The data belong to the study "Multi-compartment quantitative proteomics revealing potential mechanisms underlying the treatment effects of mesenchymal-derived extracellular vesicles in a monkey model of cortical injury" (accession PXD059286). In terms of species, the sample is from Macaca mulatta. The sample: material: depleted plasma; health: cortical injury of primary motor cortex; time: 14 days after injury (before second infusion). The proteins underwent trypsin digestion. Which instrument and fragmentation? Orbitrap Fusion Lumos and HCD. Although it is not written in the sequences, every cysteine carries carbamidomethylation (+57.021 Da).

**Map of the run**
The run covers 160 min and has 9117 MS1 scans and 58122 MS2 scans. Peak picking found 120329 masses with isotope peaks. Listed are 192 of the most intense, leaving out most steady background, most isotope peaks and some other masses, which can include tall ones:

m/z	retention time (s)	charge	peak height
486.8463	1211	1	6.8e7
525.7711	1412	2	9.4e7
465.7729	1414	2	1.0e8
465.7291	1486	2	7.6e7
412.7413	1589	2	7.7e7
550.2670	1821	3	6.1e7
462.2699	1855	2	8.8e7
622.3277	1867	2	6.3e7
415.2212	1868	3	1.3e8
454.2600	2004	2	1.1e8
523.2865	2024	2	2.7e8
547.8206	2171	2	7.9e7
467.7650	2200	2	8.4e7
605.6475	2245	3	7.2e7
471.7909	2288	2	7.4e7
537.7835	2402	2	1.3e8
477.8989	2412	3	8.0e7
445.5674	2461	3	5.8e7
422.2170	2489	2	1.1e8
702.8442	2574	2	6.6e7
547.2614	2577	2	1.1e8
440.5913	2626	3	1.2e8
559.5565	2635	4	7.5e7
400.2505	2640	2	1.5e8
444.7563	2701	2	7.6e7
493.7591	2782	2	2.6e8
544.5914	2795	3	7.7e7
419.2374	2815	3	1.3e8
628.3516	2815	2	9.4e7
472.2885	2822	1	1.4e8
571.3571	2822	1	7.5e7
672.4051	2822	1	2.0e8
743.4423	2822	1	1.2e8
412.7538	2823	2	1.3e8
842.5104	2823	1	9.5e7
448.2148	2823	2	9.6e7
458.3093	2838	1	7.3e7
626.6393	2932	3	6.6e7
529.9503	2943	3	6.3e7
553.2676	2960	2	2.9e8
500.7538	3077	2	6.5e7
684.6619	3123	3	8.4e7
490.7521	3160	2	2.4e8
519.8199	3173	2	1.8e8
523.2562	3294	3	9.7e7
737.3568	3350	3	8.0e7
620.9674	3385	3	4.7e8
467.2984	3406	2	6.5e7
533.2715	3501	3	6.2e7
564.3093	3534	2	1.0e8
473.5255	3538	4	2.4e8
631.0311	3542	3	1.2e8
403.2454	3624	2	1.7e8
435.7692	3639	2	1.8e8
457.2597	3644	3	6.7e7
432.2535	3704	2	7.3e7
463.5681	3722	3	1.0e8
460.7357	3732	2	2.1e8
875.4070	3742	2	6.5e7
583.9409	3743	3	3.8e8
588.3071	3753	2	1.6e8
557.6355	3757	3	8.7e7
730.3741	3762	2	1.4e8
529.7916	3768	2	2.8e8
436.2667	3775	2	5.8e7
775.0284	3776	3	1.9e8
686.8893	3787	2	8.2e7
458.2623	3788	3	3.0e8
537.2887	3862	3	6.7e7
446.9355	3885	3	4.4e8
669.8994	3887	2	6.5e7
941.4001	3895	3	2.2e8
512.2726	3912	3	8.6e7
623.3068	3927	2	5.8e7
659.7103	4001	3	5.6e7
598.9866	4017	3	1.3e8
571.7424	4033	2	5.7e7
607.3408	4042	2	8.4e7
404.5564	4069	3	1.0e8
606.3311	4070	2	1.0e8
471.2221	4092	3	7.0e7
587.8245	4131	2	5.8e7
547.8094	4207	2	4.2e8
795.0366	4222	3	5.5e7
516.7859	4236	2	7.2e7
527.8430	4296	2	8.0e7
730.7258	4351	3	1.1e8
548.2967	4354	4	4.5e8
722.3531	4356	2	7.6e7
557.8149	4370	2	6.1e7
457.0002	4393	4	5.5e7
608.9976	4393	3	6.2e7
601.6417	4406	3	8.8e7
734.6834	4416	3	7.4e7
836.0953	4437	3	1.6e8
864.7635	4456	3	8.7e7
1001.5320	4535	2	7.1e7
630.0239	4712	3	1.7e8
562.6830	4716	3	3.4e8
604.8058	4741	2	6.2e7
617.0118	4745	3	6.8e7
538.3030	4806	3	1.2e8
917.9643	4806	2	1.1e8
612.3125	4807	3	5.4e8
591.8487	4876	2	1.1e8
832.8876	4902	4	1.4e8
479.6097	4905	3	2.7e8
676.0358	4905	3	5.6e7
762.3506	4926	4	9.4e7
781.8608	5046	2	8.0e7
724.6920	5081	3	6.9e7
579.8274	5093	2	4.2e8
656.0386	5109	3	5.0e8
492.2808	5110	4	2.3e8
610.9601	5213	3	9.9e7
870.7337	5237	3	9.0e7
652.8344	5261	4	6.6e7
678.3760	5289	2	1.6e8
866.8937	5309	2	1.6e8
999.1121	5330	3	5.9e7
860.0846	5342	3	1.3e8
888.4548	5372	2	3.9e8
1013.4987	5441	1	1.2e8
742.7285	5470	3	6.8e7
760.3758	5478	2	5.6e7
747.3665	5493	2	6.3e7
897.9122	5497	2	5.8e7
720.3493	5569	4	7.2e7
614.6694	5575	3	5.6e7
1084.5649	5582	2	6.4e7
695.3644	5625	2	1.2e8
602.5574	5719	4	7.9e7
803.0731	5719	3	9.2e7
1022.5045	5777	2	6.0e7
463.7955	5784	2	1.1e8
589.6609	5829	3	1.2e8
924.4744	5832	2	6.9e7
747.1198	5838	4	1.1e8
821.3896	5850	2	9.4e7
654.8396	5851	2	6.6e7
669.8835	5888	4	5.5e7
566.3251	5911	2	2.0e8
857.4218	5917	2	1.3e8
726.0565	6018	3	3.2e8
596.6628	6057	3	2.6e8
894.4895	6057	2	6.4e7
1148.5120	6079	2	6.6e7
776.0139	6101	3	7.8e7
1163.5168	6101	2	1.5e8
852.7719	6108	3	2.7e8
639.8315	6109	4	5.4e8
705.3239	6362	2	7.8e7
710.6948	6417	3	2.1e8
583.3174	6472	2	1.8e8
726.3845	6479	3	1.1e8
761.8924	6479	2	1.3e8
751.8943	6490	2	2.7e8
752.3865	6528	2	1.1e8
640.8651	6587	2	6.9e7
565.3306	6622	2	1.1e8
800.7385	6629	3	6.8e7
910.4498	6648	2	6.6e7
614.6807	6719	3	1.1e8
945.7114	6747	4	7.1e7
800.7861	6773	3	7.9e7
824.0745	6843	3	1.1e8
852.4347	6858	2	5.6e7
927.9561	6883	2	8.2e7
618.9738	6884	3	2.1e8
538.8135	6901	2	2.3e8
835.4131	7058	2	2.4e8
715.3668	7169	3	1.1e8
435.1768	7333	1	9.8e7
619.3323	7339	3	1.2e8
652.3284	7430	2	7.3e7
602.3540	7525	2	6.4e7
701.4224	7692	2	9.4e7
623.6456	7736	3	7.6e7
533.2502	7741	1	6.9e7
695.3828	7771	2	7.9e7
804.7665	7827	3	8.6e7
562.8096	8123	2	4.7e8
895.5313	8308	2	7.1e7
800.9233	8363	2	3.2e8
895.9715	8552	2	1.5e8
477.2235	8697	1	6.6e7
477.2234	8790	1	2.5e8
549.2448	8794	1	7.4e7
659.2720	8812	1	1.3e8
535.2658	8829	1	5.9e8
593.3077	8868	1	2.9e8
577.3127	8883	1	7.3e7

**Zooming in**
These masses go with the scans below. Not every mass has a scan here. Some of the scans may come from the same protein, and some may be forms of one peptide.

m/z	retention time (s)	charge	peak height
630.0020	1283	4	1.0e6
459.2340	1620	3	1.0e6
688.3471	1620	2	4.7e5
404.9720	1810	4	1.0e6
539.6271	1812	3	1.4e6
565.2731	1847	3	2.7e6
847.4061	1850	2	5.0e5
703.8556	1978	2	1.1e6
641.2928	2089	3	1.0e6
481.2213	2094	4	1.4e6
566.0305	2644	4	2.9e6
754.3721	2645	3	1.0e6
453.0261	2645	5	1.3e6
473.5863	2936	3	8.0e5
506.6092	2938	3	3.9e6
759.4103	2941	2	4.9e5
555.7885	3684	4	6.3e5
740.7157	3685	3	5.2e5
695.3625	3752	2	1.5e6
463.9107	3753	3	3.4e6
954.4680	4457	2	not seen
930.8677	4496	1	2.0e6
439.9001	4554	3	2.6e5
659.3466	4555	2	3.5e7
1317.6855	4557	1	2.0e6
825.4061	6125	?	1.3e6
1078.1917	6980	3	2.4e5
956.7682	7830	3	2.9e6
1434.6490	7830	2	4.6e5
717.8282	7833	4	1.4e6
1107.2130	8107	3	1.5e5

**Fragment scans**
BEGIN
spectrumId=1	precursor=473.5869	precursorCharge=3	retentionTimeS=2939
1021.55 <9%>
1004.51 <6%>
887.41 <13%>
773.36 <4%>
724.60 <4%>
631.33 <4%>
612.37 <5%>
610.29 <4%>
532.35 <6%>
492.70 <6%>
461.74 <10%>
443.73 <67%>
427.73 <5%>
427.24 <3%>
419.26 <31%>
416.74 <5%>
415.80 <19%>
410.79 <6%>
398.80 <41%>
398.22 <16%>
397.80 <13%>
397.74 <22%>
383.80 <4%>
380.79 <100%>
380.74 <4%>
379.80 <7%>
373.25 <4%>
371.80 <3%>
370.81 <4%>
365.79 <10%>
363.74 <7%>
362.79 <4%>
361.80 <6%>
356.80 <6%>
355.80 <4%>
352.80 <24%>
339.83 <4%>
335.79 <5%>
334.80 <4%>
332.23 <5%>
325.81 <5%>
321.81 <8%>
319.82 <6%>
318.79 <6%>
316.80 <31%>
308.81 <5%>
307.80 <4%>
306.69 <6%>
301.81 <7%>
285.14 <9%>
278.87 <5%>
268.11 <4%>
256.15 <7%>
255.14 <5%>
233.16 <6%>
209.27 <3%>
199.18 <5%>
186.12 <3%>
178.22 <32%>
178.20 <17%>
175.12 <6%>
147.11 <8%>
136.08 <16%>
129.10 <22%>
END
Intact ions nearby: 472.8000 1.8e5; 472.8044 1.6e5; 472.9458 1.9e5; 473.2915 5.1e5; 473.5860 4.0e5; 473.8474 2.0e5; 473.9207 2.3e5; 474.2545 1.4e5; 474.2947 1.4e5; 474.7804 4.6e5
Leading candidate: LFHPDYNISGKK - firm, 99%
From: Complement C2 (C2, F6YJW2)
Annotated peaks: 419.26 -> y4, 129.10 -> y1-H2O, 136.08 -> imm. Y, 398.22 -> b3, 887.41 -> b7, 1021.55 -> y9, 147.11 -> y1, 1004.51 -> y9-NH3, 532.35 -> y5, 233.16 -> a2, 332.23 -> y3, 610.29 -> b5, 773.36 -> b6

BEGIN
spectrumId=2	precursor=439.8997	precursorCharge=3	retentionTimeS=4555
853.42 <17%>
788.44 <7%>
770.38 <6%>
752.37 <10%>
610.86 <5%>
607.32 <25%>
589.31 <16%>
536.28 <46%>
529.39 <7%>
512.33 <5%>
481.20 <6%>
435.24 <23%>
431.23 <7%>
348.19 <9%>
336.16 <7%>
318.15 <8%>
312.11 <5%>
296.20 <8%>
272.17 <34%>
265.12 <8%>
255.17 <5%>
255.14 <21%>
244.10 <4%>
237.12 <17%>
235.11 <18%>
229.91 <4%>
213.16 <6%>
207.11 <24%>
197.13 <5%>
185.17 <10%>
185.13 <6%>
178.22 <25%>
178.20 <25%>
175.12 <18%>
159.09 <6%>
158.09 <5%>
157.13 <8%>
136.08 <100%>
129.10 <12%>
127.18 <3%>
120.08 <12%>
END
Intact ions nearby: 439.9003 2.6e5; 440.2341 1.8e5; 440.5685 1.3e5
Leading candidate: YALVTYATYPR - firm, 99%
From: Complement C2 (C2, F6YJW2)
Annotated peaks: 136.08 -> imm. Y, 536.28 -> y4, 272.17 -> y2, 607.32 -> y5, 207.11 -> a2, 435.24 -> y3, 255.14 -> y2-NH3, 235.11 -> b2, 175.12 -> y1, 237.12 -> internal TY-CO, 853.42 -> y7-H2O, 589.31 -> y5-H2O, 185.17 -> internal LV-CO, 752.37 -> y6-H2O, 348.19 -> b3, 265.12 -> internal TY, 318.15 -> internal TYA-H2O, 157.13 -> internal AL-CO, 336.16 -> internal TYA, 770.38 -> y6, 213.16 -> internal LV, 185.13 -> internal AL, 158.09 -> y1-NH3

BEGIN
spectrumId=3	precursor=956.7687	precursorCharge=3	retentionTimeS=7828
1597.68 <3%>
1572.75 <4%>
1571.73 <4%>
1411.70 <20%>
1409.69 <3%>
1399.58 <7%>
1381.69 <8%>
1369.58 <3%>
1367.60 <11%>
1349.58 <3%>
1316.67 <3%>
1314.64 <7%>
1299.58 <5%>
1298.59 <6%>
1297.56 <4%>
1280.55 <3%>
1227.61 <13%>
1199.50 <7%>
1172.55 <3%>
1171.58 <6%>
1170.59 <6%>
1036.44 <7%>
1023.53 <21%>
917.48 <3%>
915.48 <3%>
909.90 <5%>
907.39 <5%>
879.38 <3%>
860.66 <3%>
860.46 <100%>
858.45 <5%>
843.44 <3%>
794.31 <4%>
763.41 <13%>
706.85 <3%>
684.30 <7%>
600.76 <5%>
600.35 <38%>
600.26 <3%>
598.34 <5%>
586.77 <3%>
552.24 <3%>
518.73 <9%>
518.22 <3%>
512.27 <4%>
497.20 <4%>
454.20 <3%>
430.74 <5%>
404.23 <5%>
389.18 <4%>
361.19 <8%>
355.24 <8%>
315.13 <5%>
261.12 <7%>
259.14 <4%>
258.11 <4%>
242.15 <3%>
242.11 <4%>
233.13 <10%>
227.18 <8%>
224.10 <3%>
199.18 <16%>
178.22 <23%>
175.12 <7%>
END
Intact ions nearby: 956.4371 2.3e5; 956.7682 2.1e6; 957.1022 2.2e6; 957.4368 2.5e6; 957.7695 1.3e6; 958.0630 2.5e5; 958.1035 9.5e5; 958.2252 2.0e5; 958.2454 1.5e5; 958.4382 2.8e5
Leading candidate: LLQEGQALEYVCPSGFYPYPVQTR with an iron(III) ion in place of three protons (+52.911 Da); the site is not settled - good, 90%
From: Complement C2 (C2, F6YJW2)
Annotated peaks: 860.46 -> y7, 600.35 -> y5, 1023.53 -> y8, 1411.70 -> y12, 199.18 -> a2, 1227.61 -> y10, 763.41 -> y6, 233.13 -> internal YP-CO, 355.24 -> b3, 227.18 -> b2, 175.12 -> y1, 261.12 -> internal YP, 1314.64 -> y11, 1170.59 -> y9, 404.23 -> y3, 430.74 -> y7 2+, 512.27 -> y8 2+, 242.11 -> internal PSG, 1571.73 -> y13, 389.18 -> internal PSGF, 259.14 -> y2-NH3, 1297.56 -> b11, 1369.58 -> y23-NH3 2+, 242.15 -> internal LQ, 843.44 -> y7-NH3, 1280.55 -> b11-NH3, 224.10 -> internal PSG-H2O, 552.24 -> internal PSGFY

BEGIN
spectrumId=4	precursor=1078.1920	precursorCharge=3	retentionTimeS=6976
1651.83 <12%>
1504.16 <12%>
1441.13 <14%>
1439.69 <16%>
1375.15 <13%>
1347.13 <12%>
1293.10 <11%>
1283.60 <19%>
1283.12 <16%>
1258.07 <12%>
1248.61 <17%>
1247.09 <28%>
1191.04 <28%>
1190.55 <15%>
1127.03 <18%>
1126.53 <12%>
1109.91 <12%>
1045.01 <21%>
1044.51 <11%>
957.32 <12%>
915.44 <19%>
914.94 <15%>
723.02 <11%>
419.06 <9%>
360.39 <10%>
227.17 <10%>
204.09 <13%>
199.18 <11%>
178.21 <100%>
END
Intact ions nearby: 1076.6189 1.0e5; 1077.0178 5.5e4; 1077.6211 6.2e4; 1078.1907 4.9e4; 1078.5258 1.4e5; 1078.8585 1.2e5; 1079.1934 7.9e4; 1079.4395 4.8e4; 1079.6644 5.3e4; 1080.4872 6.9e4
Leading candidate: LLQEGQALEYVCPSGFYPYPVQTRTCR - good, 90%
From: Complement C2 (C2, F6YJW2)
Annotated peaks: 1247.09 -> y20 2+, 1045.01 -> y17 2+ isotope, 915.44 -> y15 2+ isotope, 1439.69 -> y24 2+, 914.94 -> y15 2+, 1190.55 -> y19 2+, 1375.15 -> y23 2+, 1044.51 -> y17 2+, 199.18 -> a2, 227.17 -> b2

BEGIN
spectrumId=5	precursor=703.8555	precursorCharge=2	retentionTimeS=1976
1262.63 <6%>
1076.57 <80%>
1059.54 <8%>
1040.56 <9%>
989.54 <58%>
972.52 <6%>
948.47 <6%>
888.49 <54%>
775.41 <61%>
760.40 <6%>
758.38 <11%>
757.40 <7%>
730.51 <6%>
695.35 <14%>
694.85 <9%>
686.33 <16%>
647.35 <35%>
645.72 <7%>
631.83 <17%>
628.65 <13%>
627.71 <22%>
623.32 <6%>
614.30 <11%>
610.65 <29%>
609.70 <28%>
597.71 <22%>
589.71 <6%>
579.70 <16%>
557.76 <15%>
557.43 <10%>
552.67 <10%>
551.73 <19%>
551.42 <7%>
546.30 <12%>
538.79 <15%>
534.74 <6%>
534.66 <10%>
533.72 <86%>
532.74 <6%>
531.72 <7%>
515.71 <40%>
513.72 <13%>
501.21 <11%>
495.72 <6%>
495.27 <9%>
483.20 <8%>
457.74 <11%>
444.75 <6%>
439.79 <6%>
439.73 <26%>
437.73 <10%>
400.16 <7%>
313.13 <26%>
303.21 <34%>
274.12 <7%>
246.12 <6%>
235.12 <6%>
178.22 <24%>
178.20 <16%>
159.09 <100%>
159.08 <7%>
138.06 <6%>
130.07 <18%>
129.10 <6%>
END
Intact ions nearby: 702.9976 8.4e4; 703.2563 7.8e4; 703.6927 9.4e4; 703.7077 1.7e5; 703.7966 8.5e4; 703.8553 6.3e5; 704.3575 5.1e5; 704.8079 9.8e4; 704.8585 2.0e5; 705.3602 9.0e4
Leading candidate: GSWSTLQTQDRK - firm, 99%
From: Complement C2 (C2, F6YJW2)
Annotated peaks: 159.09 -> imm. W, 1076.57 -> y9, 775.41 -> y6, 989.54 -> y8, 888.49 -> y7, 647.35 -> y5, 303.21 -> y2, 313.13 -> b3-H2O, 631.83 -> y10 2+, 538.79 -> y9 2+, 695.35 -> precursor-NH3 2+, 546.30 -> y4, 501.21 -> b5-H2O, 614.30 -> b6-H2O, 758.38 -> y6-NH3, 694.85 -> precursor-H2O 2+, 495.27 -> y8 2+, 1059.54 -> y9-NH3, 400.16 -> b4-H2O, 757.40 -> y6-H2O, 274.12 -> internal SW, 623.32 -> y10-NH3 2+, 972.52 -> y8-NH3, 444.75 -> y7 2+, 129.10 -> y1-H2O, 246.12 -> internal SW-CO, 1262.63 -> y10

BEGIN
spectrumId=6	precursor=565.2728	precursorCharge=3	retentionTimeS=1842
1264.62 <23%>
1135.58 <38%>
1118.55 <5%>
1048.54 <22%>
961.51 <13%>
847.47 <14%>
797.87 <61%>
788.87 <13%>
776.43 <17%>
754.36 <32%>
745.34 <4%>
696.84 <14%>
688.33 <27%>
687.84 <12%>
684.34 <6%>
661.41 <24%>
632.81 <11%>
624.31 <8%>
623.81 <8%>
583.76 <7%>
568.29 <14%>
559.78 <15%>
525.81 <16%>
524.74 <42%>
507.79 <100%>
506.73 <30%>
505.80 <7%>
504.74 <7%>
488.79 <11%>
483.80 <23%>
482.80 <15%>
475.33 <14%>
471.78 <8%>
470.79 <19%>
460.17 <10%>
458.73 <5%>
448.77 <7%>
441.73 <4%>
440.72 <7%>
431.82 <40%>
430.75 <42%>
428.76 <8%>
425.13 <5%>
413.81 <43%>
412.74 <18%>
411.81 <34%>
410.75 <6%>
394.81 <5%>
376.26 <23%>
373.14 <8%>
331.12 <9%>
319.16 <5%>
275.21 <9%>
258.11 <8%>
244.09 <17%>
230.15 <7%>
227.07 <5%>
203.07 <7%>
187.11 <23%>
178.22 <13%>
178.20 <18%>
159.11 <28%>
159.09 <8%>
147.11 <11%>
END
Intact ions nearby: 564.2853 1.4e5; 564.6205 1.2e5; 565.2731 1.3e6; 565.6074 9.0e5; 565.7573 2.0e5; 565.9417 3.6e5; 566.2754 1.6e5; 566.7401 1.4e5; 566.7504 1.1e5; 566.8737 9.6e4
Leading candidate: VSDQESSNADWVTKK - firm, 99%
From: Complement C2 (C2, F6YJW2)
Annotated peaks: 797.87 -> y14 2+, 1135.58 -> y10, 754.36 -> y13 2+, 159.11 -> a2, 688.33 -> y12-NH3 2+, 661.41 -> y5, 1264.62 -> y11, 187.11 -> b2, 376.26 -> y3, 1048.54 -> y9, 244.09 -> internal DQ, 776.43 -> y6, 559.78 -> y10-NH3 2+, 475.33 -> y4, 696.84 -> y12 2+, 568.29 -> y10 2+, 847.47 -> y7, 788.87 -> y14-H2O 2+, 961.51 -> y8, 687.84 -> y12-H2O 2+, 632.81 -> y11 2+, 147.11 -> y1, 460.17 -> internal SDQE, 331.12 -> internal SDQ, 275.21 -> y2, 258.11 -> internal QE, 624.31 -> y11-NH3 2+, 373.14 -> internal DQE, 159.09 -> imm. W, 623.81 -> y11-H2O 2+, 230.15 -> internal TK, 203.07 -> internal SD, 1118.55 -> y10-NH3

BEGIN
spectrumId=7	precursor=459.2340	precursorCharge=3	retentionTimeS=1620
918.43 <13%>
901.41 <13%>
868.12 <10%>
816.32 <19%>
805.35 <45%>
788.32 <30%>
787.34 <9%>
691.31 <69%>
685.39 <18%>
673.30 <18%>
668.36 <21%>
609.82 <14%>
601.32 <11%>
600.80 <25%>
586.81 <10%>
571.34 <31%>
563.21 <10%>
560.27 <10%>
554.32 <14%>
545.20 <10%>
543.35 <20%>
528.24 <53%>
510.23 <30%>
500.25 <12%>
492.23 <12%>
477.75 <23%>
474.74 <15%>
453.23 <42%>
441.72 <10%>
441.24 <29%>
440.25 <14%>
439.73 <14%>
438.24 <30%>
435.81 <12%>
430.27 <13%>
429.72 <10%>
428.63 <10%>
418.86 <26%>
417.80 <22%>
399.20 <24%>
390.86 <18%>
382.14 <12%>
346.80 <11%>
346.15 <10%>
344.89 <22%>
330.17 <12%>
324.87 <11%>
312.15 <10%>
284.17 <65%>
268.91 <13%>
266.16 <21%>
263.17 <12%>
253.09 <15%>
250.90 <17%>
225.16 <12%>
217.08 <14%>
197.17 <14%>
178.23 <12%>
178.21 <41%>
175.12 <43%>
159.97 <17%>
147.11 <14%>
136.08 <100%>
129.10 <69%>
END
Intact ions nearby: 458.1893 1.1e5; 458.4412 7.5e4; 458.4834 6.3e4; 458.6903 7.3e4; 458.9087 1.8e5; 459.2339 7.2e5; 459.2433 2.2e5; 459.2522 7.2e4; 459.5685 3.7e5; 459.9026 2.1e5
Leading candidate: KLSEINYEDHK - firm, 99%
From: Complement C2 (C2, F6YJW2)
Annotated peaks: 136.08 -> imm. Y, 691.31 -> y5, 129.10 -> y1-H2O, 284.17 -> y2, 528.24 -> y4, 805.35 -> y6, 453.23 -> precursor-H2O 3+, 571.34 -> b5, 788.32 -> y6-NH3, 510.23 -> y4-H2O, 441.24 -> b4-NH3, 399.20 -> y3, 266.16 -> y2-H2O, 668.36 -> b6-NH3, 543.35 -> a5, 673.30 -> y5-H2O, 685.39 -> b6, 253.09 -> internal DH, 147.11 -> y1, 440.25 -> b4-H2O, 554.32 -> b5-NH3, 217.08 -> internal SE, 918.43 -> y7, 901.41 -> y7-NH3, 382.14 -> internal EDH, 330.17 -> internal LSE, 225.16 -> b2-NH3, 312.15 -> internal LSE-H2O, 346.15 -> y5 2+, 545.20 -> internal YEDH, 787.34 -> y6-H2O

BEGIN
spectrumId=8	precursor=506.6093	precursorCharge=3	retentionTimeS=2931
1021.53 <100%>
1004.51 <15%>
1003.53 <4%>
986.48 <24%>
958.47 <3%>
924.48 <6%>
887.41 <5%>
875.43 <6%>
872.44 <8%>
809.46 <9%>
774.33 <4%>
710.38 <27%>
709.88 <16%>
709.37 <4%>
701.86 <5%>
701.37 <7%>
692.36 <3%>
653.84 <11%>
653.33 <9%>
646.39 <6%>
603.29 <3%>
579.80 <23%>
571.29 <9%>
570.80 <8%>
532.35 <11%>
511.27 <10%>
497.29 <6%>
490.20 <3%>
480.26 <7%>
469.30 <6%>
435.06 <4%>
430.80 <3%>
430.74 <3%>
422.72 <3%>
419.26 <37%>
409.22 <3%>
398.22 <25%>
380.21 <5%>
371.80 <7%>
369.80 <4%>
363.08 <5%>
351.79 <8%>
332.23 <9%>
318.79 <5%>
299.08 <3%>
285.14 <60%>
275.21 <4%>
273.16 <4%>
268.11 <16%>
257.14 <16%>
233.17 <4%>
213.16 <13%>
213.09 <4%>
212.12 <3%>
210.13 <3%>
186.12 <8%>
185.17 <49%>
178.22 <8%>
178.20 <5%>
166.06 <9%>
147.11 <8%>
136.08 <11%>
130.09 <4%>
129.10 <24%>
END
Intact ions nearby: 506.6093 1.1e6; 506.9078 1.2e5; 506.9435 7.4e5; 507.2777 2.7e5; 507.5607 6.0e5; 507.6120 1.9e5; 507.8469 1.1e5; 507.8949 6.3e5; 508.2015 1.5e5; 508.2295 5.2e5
Against scan 1, this peptide measures about 99.07 Da heavier. The two peak together, so the shorter may have broken off the longer in the ion source. The peaks in common include scan 1's y1, y3, y4, y5 and y9. Shifted by that mass: that scan's b3 to 497.29 (b4 here), b5 to 709.37 (b6 here), b6 to 872.44 (b7 here), b7 to 986.48 (b8 here).
Leading candidate: VLFHPDYNISGKK - firm, 99%
From: Complement C2 (C2, F6YJW2)
Annotated peaks: 1021.53 -> y9, 285.14 -> internal FH, 185.17 -> a2, 419.26 -> y4, 710.38 -> y12 2+ isotope, 398.22 -> internal LFH, 986.48 -> b8, 129.10 -> y1-H2O, 579.80 -> y10 2+, 257.14 -> internal FH-CO, 709.88 -> y12 2+, 1004.51 -> y9-NH3, 213.16 -> b2, 653.84 -> y11 2+ isotope, 136.08 -> imm. Y, 532.35 -> y5, 511.27 -> y9 2+, 653.33 -> y11 2+, 571.29 -> y10-NH3 2+, 809.46 -> y7, 332.23 -> y3, 186.12 -> internal GK, 570.80 -> y10-H2O 2+, 147.11 -> y1, 872.44 -> b7, 701.37 -> y12-NH3 2+, 646.39 -> y6, 497.29 -> b4, 924.48 -> y8, 469.30 -> a4, 213.09 -> internal PD, 273.16 -> internal SGK, 130.09 -> y1-NH3, 709.37 -> b6, 1003.53 -> y9-H2O, 275.21 -> y2, 210.13 -> y4 2+

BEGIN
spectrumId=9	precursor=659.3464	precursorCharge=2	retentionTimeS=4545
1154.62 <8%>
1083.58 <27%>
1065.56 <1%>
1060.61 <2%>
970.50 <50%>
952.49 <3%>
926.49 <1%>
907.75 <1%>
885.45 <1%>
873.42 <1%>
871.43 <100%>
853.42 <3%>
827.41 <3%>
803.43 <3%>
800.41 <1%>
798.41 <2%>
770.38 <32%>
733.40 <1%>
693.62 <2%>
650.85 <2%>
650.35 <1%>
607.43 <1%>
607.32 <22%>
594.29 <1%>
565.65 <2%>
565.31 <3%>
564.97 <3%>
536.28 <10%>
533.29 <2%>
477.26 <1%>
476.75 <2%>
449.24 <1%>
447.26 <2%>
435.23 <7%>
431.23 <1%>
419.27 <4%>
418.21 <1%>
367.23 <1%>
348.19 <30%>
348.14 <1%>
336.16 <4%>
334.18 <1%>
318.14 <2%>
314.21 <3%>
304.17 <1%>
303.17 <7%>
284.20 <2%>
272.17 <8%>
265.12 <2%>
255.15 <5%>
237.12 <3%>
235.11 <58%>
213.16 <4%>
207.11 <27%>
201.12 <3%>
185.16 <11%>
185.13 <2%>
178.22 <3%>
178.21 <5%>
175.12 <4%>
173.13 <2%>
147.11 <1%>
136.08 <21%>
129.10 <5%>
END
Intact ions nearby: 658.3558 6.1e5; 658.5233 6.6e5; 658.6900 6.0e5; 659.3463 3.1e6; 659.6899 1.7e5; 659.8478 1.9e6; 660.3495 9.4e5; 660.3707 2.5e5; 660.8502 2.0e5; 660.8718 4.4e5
The same neutral mass as scan 2, in a different charge state and at about the same time. The peaks in common include that scan's b2, b3, y1, y2, y3, y4, y5 and y6.
Leading candidate: YALVTYATYPR - firm, 99%
From: Complement C2 (C2, F6YJW2)
Annotated peaks: 871.43 -> y7, 235.11 -> b2, 970.50 -> y8, 770.38 -> y6, 348.19 -> b3, 207.11 -> a2, 1083.58 -> y9, 607.32 -> y5, 136.08 -> imm. Y, 185.16 -> internal LV-CO, 536.28 -> y4, 1154.62 -> y10, 272.17 -> y2, 435.23 -> y3, 255.15 -> y2-NH3, 419.27 -> a4, 213.16 -> internal LV, 336.16 -> internal TYA, 175.12 -> y1, 237.12 -> internal TY-CO, 952.49 -> y8-H2O, 853.42 -> y7-H2O, 201.12 -> internal VT, 314.21 -> internal LVT, 447.26 -> b4, 173.13 -> internal VT-CO, 265.12 -> internal TY, 476.75 -> y8-H2O 2+, 284.20 -> internal ALV, 185.13 -> internal AL, 318.14 -> internal TYA-H2O, 533.29 -> y9-H2O 2+, 418.21 -> y3-NH3

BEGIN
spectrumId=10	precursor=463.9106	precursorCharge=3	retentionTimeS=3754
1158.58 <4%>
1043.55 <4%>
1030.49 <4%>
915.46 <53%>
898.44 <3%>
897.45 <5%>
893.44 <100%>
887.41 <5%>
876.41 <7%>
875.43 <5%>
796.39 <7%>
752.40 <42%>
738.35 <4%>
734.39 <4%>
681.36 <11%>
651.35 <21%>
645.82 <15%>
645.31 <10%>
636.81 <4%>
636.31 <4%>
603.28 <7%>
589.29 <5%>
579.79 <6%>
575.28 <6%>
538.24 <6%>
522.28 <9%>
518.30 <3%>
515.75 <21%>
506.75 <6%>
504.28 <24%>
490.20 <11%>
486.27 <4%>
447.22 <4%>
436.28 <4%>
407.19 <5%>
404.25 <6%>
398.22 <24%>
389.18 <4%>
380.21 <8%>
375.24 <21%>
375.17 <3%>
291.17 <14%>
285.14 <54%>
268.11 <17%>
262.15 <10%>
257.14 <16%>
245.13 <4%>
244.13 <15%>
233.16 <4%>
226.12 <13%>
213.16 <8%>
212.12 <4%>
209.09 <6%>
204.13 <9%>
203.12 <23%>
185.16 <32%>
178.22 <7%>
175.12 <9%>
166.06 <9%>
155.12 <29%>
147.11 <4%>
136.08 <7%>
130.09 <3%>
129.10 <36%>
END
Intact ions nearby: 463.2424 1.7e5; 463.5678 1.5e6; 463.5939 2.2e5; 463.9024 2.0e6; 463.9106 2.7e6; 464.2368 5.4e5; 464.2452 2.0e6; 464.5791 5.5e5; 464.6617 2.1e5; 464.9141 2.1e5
Relative to scan 8, this peptide measures about 128.10 Da lighter. Recurring here: that scan's b2 and y1. Shifted by that mass: scan 8's y3 to 204.13 (y2 here), y4 to 291.17 (y3 here), y5 to 404.25 (y4 here), y6 to 518.30 (y5 here), y7 to 681.36 (y6 here).
Leading candidate: VLFHPDYNISGK - firm, 99%
From: Complement C2 (C2, F6YJW2)
Annotated peaks: 893.44 -> y8, 129.10 -> y1-H2O, 185.16 -> a2, 398.22 -> internal LFH, 515.75 -> y9 2+, 645.82 -> y11 2+, 291.17 -> y3, 490.20 -> internal PDYN, 681.36 -> y6, 204.13 -> y2, 213.16 -> b2, 136.08 -> imm. Y, 796.39 -> y7, 603.28 -> internal PDYNI, 876.41 -> y8-NH3, 506.75 -> y9-H2O 2+, 404.25 -> y4, 589.29 -> y10 2+, 875.43 -> y8-H2O, 447.22 -> y8 2+, 147.11 -> y1, 636.81 -> y11-H2O 2+, 1030.49 -> y9, 518.30 -> y5, 130.09 -> y1-NH3
Probable second peptide in the scan: VMDKYTFELSR (3+, m/z 463.57): 175.12 -> y1, 262.15 -> y2, 375.24 -> y3, 504.28 -> y4, 651.35 -> y5, 738.35 -> b6, 752.40 -> y6, 915.46 -> y7, 1043.55 -> y8, 1158.58 -> y9

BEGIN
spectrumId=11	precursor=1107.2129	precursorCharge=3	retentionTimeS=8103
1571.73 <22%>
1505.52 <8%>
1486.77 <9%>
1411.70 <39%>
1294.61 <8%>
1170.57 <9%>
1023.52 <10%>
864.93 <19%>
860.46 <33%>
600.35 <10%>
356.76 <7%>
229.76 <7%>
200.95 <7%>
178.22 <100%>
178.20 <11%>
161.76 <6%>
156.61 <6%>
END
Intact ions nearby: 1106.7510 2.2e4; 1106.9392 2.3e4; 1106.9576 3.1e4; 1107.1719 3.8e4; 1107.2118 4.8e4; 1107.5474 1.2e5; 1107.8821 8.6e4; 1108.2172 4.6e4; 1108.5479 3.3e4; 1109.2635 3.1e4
Against scan 3, this peptide measures about 451.33 Da heavier. Recurring here: scan 3's y5, y7, y8, y12 and y13.
Leading candidate: GGSFRLLQEGQALEYVCPSGFYPYPVQTR - tentative, 60%
From: Complement C2 (C2, F6YJW2), if the peptide is right
Annotated peaks: 1411.70 -> y12, 860.46 -> y7, 1571.73 -> y13, 600.35 -> y5, 1023.52 -> y8, 1486.77 -> b14

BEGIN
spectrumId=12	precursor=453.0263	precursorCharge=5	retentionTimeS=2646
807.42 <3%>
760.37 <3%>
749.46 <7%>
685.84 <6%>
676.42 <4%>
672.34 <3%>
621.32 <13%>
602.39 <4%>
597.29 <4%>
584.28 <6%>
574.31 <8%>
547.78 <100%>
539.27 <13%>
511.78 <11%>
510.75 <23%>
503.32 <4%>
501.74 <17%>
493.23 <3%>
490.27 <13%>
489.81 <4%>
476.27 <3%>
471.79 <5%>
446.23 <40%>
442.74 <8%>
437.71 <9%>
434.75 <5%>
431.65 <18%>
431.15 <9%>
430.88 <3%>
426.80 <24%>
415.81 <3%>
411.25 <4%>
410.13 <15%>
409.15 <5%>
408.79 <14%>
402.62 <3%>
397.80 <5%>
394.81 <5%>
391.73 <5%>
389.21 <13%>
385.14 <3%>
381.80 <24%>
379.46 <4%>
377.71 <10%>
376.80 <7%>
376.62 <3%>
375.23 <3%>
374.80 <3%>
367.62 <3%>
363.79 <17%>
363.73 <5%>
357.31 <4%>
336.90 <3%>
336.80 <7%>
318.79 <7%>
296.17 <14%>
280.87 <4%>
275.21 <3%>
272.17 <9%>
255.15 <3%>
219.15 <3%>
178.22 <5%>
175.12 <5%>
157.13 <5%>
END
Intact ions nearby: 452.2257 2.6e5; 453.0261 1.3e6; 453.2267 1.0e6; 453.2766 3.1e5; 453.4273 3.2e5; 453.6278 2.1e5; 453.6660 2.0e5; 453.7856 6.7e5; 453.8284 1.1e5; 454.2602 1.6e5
Leading candidate: AIRCPRPQDFENGEYRPR - firm, 99%
From: Complement C2 (C2, F6YJW2)
Annotated peaks: 547.78 -> b9 2+, 446.23 -> y7 2+, 510.75 -> y8 2+, 501.74 -> y8-H2O 2+, 296.17 -> y4 2+, 389.21 -> y6 2+, 539.27 -> b9-NH3 2+, 490.27 -> b8 2+, 621.32 -> b10 2+, 377.71 -> b6 2+, 272.17 -> y2, 437.71 -> y7-NH3 2+, 574.31 -> y4-NH3, 685.84 -> b11 2+, 584.28 -> y9 2+, 157.13 -> a2, 175.12 -> y1, 411.25 -> y3-NH3, 760.37 -> y6-NH3, 255.15 -> y2-NH3

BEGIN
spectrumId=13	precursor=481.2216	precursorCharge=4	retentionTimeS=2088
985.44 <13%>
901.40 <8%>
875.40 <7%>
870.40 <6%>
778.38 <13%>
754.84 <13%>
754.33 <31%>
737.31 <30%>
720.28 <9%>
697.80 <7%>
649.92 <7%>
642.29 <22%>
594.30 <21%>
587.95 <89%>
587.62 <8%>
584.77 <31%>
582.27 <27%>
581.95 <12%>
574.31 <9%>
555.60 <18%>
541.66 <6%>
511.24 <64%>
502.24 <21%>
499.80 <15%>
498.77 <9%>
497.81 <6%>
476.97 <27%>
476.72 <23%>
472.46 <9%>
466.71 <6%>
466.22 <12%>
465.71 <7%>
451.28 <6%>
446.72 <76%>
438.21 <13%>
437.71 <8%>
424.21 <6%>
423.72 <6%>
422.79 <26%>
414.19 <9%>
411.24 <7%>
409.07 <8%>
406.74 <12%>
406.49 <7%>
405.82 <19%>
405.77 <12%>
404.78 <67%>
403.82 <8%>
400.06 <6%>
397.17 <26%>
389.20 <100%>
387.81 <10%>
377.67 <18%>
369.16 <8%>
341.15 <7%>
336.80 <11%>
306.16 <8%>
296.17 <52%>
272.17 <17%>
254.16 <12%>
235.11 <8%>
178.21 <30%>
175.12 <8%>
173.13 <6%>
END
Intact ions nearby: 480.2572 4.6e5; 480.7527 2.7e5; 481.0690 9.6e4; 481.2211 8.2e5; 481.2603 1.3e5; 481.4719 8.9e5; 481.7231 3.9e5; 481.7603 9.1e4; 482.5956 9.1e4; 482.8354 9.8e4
Against scan 12, this peptide measures about 339.24 Da lighter. Recurring here: scan 12's y1, y2, y4 2+ and y6 2+.
Leading candidate: CPRPQDFEN[Deamidated]GEYRPR - firm, 99%
From: Complement C2 (C2, F6YJW2)
Annotated peaks: 389.20 -> y6 2+, 587.95 -> y14 3+, 446.72 -> y7 2+, 511.24 -> b4, 296.17 -> y4 2+, 754.33 -> b6, 584.77 -> y9 2+, 737.31 -> b6-NH3, 476.97 -> precursor-NH3 4+, 397.17 -> b3-NH3, 476.72 -> precursor-H2O 4+, 642.29 -> y10 2+, 502.24 -> y8-H2O 2+, 594.30 -> internal PRPQD, 377.67 -> b6 2+, 555.60 -> y13 3+, 272.17 -> y2, 754.84 -> y12 2+, 438.21 -> y7-NH3 2+, 254.16 -> y2-H2O, 574.31 -> y4-NH3, 414.19 -> b3, 175.12 -> y1, 901.40 -> b7, 437.71 -> y7-H2O 2+, 875.40 -> y7-NH3, 697.80 -> y11-NH3 2+, 411.24 -> y3-NH3, 341.15 -> internal PQD

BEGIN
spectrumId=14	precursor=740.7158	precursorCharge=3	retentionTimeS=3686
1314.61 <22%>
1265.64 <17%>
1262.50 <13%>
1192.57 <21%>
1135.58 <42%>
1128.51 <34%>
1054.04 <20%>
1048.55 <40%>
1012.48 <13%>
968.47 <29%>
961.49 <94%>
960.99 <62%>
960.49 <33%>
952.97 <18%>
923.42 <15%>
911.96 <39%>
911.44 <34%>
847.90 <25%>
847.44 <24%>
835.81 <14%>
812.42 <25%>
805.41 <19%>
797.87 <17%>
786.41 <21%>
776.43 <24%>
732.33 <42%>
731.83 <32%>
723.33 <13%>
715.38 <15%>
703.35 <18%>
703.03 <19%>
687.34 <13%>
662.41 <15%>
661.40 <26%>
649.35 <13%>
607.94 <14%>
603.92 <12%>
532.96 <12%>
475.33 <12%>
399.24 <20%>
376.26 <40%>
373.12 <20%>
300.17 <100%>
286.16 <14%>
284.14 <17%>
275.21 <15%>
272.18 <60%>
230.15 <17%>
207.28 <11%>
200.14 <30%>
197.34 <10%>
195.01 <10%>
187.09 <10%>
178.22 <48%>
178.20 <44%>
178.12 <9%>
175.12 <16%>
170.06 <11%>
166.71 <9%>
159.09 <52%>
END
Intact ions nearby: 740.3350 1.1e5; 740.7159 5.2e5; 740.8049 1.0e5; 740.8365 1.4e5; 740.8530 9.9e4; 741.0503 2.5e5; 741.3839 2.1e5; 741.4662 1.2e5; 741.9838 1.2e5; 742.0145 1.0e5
Against scan 6, the neutral mass is about 526.33 Da heavier. Shared peaks include scan 6's y2, y3, y4, y5, y6, y9, y10 and y14 2+.
Leading candidate: IWVKVSDQESSNADWVTKK - firm, 99%
From: Complement C2 (C2, F6YJW2)
Annotated peaks: 300.17 -> b2, 961.49 -> y17 2+ isotope, 960.99 -> y17 2+, 272.18 -> a2, 159.09 -> imm. W, 1135.58 -> y10, 1048.55 -> y9, 376.26 -> y3, 661.40 -> y5, 776.43 -> y6, 399.24 -> b3, 1054.04 -> y18 2+, 703.03 -> y18 3+, 230.15 -> internal TK, 797.87 -> y14 2+, 275.21 -> y2, 286.16 -> internal WV, 687.34 -> b12 2+, 475.33 -> y4

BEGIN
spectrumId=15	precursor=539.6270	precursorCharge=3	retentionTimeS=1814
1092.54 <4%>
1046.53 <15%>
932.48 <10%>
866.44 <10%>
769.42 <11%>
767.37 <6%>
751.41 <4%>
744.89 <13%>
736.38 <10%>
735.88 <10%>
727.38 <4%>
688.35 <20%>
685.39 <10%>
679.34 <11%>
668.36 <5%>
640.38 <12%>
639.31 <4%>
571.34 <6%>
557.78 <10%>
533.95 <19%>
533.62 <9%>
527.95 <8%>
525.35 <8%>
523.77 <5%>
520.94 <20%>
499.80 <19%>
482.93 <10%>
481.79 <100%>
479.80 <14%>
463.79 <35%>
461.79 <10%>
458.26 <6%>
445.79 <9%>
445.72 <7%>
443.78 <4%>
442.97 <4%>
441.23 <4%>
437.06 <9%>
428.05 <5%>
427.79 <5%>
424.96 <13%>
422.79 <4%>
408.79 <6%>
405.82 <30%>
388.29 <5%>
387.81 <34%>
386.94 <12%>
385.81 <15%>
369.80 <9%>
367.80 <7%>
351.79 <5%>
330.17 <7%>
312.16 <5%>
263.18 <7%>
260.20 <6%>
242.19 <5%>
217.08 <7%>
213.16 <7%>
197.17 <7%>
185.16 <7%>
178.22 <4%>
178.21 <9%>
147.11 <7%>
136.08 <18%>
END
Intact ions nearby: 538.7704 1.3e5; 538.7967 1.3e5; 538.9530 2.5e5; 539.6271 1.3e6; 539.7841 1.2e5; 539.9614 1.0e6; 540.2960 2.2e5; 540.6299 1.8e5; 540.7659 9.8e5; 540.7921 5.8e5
Against scan 7, the neutral mass is about 241.18 Da heavier. The peaks in common include that scan's b5, b6 and y1. Moved by the same mass: scan 7's y2 to 525.35 (y4 here), y3 to 640.38 (y5 here), y4 to 769.42 (y6 here), y5 to 932.48 (y7 here), y6 to 1046.53 (y8 here).
Leading candidate: KLSEINYEDHKLK - firm, 99%
From: Complement C2 (C2, F6YJW2)
Annotated peaks: 688.35 -> y11 2+, 533.95 -> precursor-NH3 3+, 136.08 -> imm. Y, 1046.53 -> y8, 744.89 -> y12 2+, 640.38 -> y5, 679.34 -> b11 2+, 769.42 -> y6, 932.48 -> y7, 736.38 -> y12-NH3 2+, 735.88 -> b12 2+, 685.39 -> b6, 533.62 -> precursor-H2O 3+, 525.35 -> y4, 330.17 -> internal LSE, 147.11 -> y1, 263.18 -> y4 2+, 458.26 -> b4, 260.20 -> y2, 571.34 -> b5, 312.16 -> internal LSE-H2O, 523.77 -> y8 2+, 668.36 -> b6-NH3, 388.29 -> y3, 242.19 -> b2, 441.23 -> b4-NH3, 751.41 -> y6-H2O, 727.38 -> b12-NH3 2+

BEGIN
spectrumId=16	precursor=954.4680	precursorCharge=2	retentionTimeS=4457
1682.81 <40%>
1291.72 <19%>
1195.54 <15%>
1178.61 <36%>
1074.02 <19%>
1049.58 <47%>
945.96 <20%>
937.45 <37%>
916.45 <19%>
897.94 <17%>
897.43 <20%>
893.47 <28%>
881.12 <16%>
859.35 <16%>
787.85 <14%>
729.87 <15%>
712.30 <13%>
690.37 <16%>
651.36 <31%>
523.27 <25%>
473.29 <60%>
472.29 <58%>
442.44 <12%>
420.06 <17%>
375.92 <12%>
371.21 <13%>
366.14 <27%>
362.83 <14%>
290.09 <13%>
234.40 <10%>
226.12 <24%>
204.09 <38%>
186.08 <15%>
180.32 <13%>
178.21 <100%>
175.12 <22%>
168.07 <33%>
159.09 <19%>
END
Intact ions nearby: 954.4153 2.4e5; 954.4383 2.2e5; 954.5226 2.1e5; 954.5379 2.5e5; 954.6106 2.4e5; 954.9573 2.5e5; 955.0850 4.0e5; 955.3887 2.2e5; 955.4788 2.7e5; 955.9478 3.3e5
Leading candidate: PQGSCSLEGVEIKGGSFR - good, 90%
From: Complement C2 (C2, F6YJW2)
Annotated peaks: 1049.58 -> y10, 1682.81 -> y16, 1178.61 -> y11, 651.36 -> y6, 893.47 -> y8, 523.27 -> y5, 226.12 -> b2, 175.12 -> y1, 945.96 -> precursor-NH3 2+, 897.43 -> y17-NH3 2+, 1291.72 -> y12, 859.35 -> b8, 712.30 -> b7-H2O

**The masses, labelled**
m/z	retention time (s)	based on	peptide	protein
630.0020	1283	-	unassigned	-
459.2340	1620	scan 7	KLSEINYEDHK	Complement C2 (F6YJW2)
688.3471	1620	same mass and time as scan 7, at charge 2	KLSEINYEDHK	Complement C2 (F6YJW2)
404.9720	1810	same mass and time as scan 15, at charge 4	KLSEINYEDHKLK	Complement C2 (F6YJW2)
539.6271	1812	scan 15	KLSEINYEDHKLK	Complement C2 (F6YJW2)
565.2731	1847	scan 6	VSDQESSNADWVTKK	Complement C2 (F6YJW2)
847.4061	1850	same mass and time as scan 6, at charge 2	VSDQESSNADWVTKK	Complement C2 (F6YJW2)
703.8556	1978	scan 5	GSWSTLQTQDRK	Complement C2 (F6YJW2)
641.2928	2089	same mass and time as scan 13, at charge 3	CPRPQDFEN[Deamidated]GEYRPR	Complement C2 (F6YJW2)
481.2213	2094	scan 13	CPRPQDFEN[Deamidated]GEYRPR	Complement C2 (F6YJW2)
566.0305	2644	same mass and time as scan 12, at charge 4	AIRCPRPQDFENGEYRPR	Complement C2 (F6YJW2)
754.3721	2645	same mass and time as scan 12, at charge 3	AIRCPRPQDFENGEYRPR	Complement C2 (F6YJW2)
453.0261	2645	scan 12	AIRCPRPQDFENGEYRPR	Complement C2 (F6YJW2)
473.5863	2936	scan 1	LFHPDYNISGKK	Complement C2 (F6YJW2)
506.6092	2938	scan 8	VLFHPDYNISGKK	Complement C2 (F6YJW2)
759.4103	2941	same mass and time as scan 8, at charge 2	VLFHPDYNISGKK	Complement C2 (F6YJW2)
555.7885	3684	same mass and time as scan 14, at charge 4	IWVKVSDQESSNADWVTKK	Complement C2 (F6YJW2)
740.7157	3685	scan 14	IWVKVSDQESSNADWVTKK	Complement C2 (F6YJW2)
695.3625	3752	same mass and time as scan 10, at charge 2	VLFHPDYNISGK	Complement C2 (F6YJW2)
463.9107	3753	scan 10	VLFHPDYNISGK	Complement C2 (F6YJW2)
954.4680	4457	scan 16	PQGSCSLEGVEIKGGSFR	Complement C2 (F6YJW2)
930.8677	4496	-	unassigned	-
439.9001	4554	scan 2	YALVTYATYPR	Complement C2 (F6YJW2)
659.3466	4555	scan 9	YALVTYATYPR	Complement C2 (F6YJW2)
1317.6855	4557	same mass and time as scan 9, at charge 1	YALVTYATYPR	Complement C2 (F6YJW2)
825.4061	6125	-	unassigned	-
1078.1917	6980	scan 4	LLQEGQALEYVCPSGFYPYPVQTRTCR	Complement C2 (F6YJW2)
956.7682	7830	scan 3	LLQEGQALEYVCPSGFYPYPVQTR with an iron(III) ion in place of three protons (+52.911 Da) (unlocalised)	Complement C2 (F6YJW2)
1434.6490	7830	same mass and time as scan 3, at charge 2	LLQEGQALEYVCPSGFYPYPVQTR + an iron(III) ion in place of three protons (+52.911 Da) (site open)	Complement C2 (F6YJW2)
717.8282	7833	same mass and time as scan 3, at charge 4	LLQEGQALEYVCPSGFYPYPVQTR with an iron(III) ion in place of three protons (+52.911 Da); the site is not settled	Complement C2 (F6YJW2)
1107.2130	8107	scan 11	GGSFRLLQEGQALEYVCPSGFYPYPVQTR (uncertain)	Complement C2 (F6YJW2), if the peptide is right

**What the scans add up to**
- Scans 1, 2, 3, 4, 5, 6, 7, 8, 9, 10, 12, 13, 14, 15 and 16: 14 peptides of Complement C2 (C2, F6YJW2). These scans cover residues 535-579, 582-593, 602-619, 811-852 and 1054-1066 of its 1265 residues. Scan 11 may belong here too.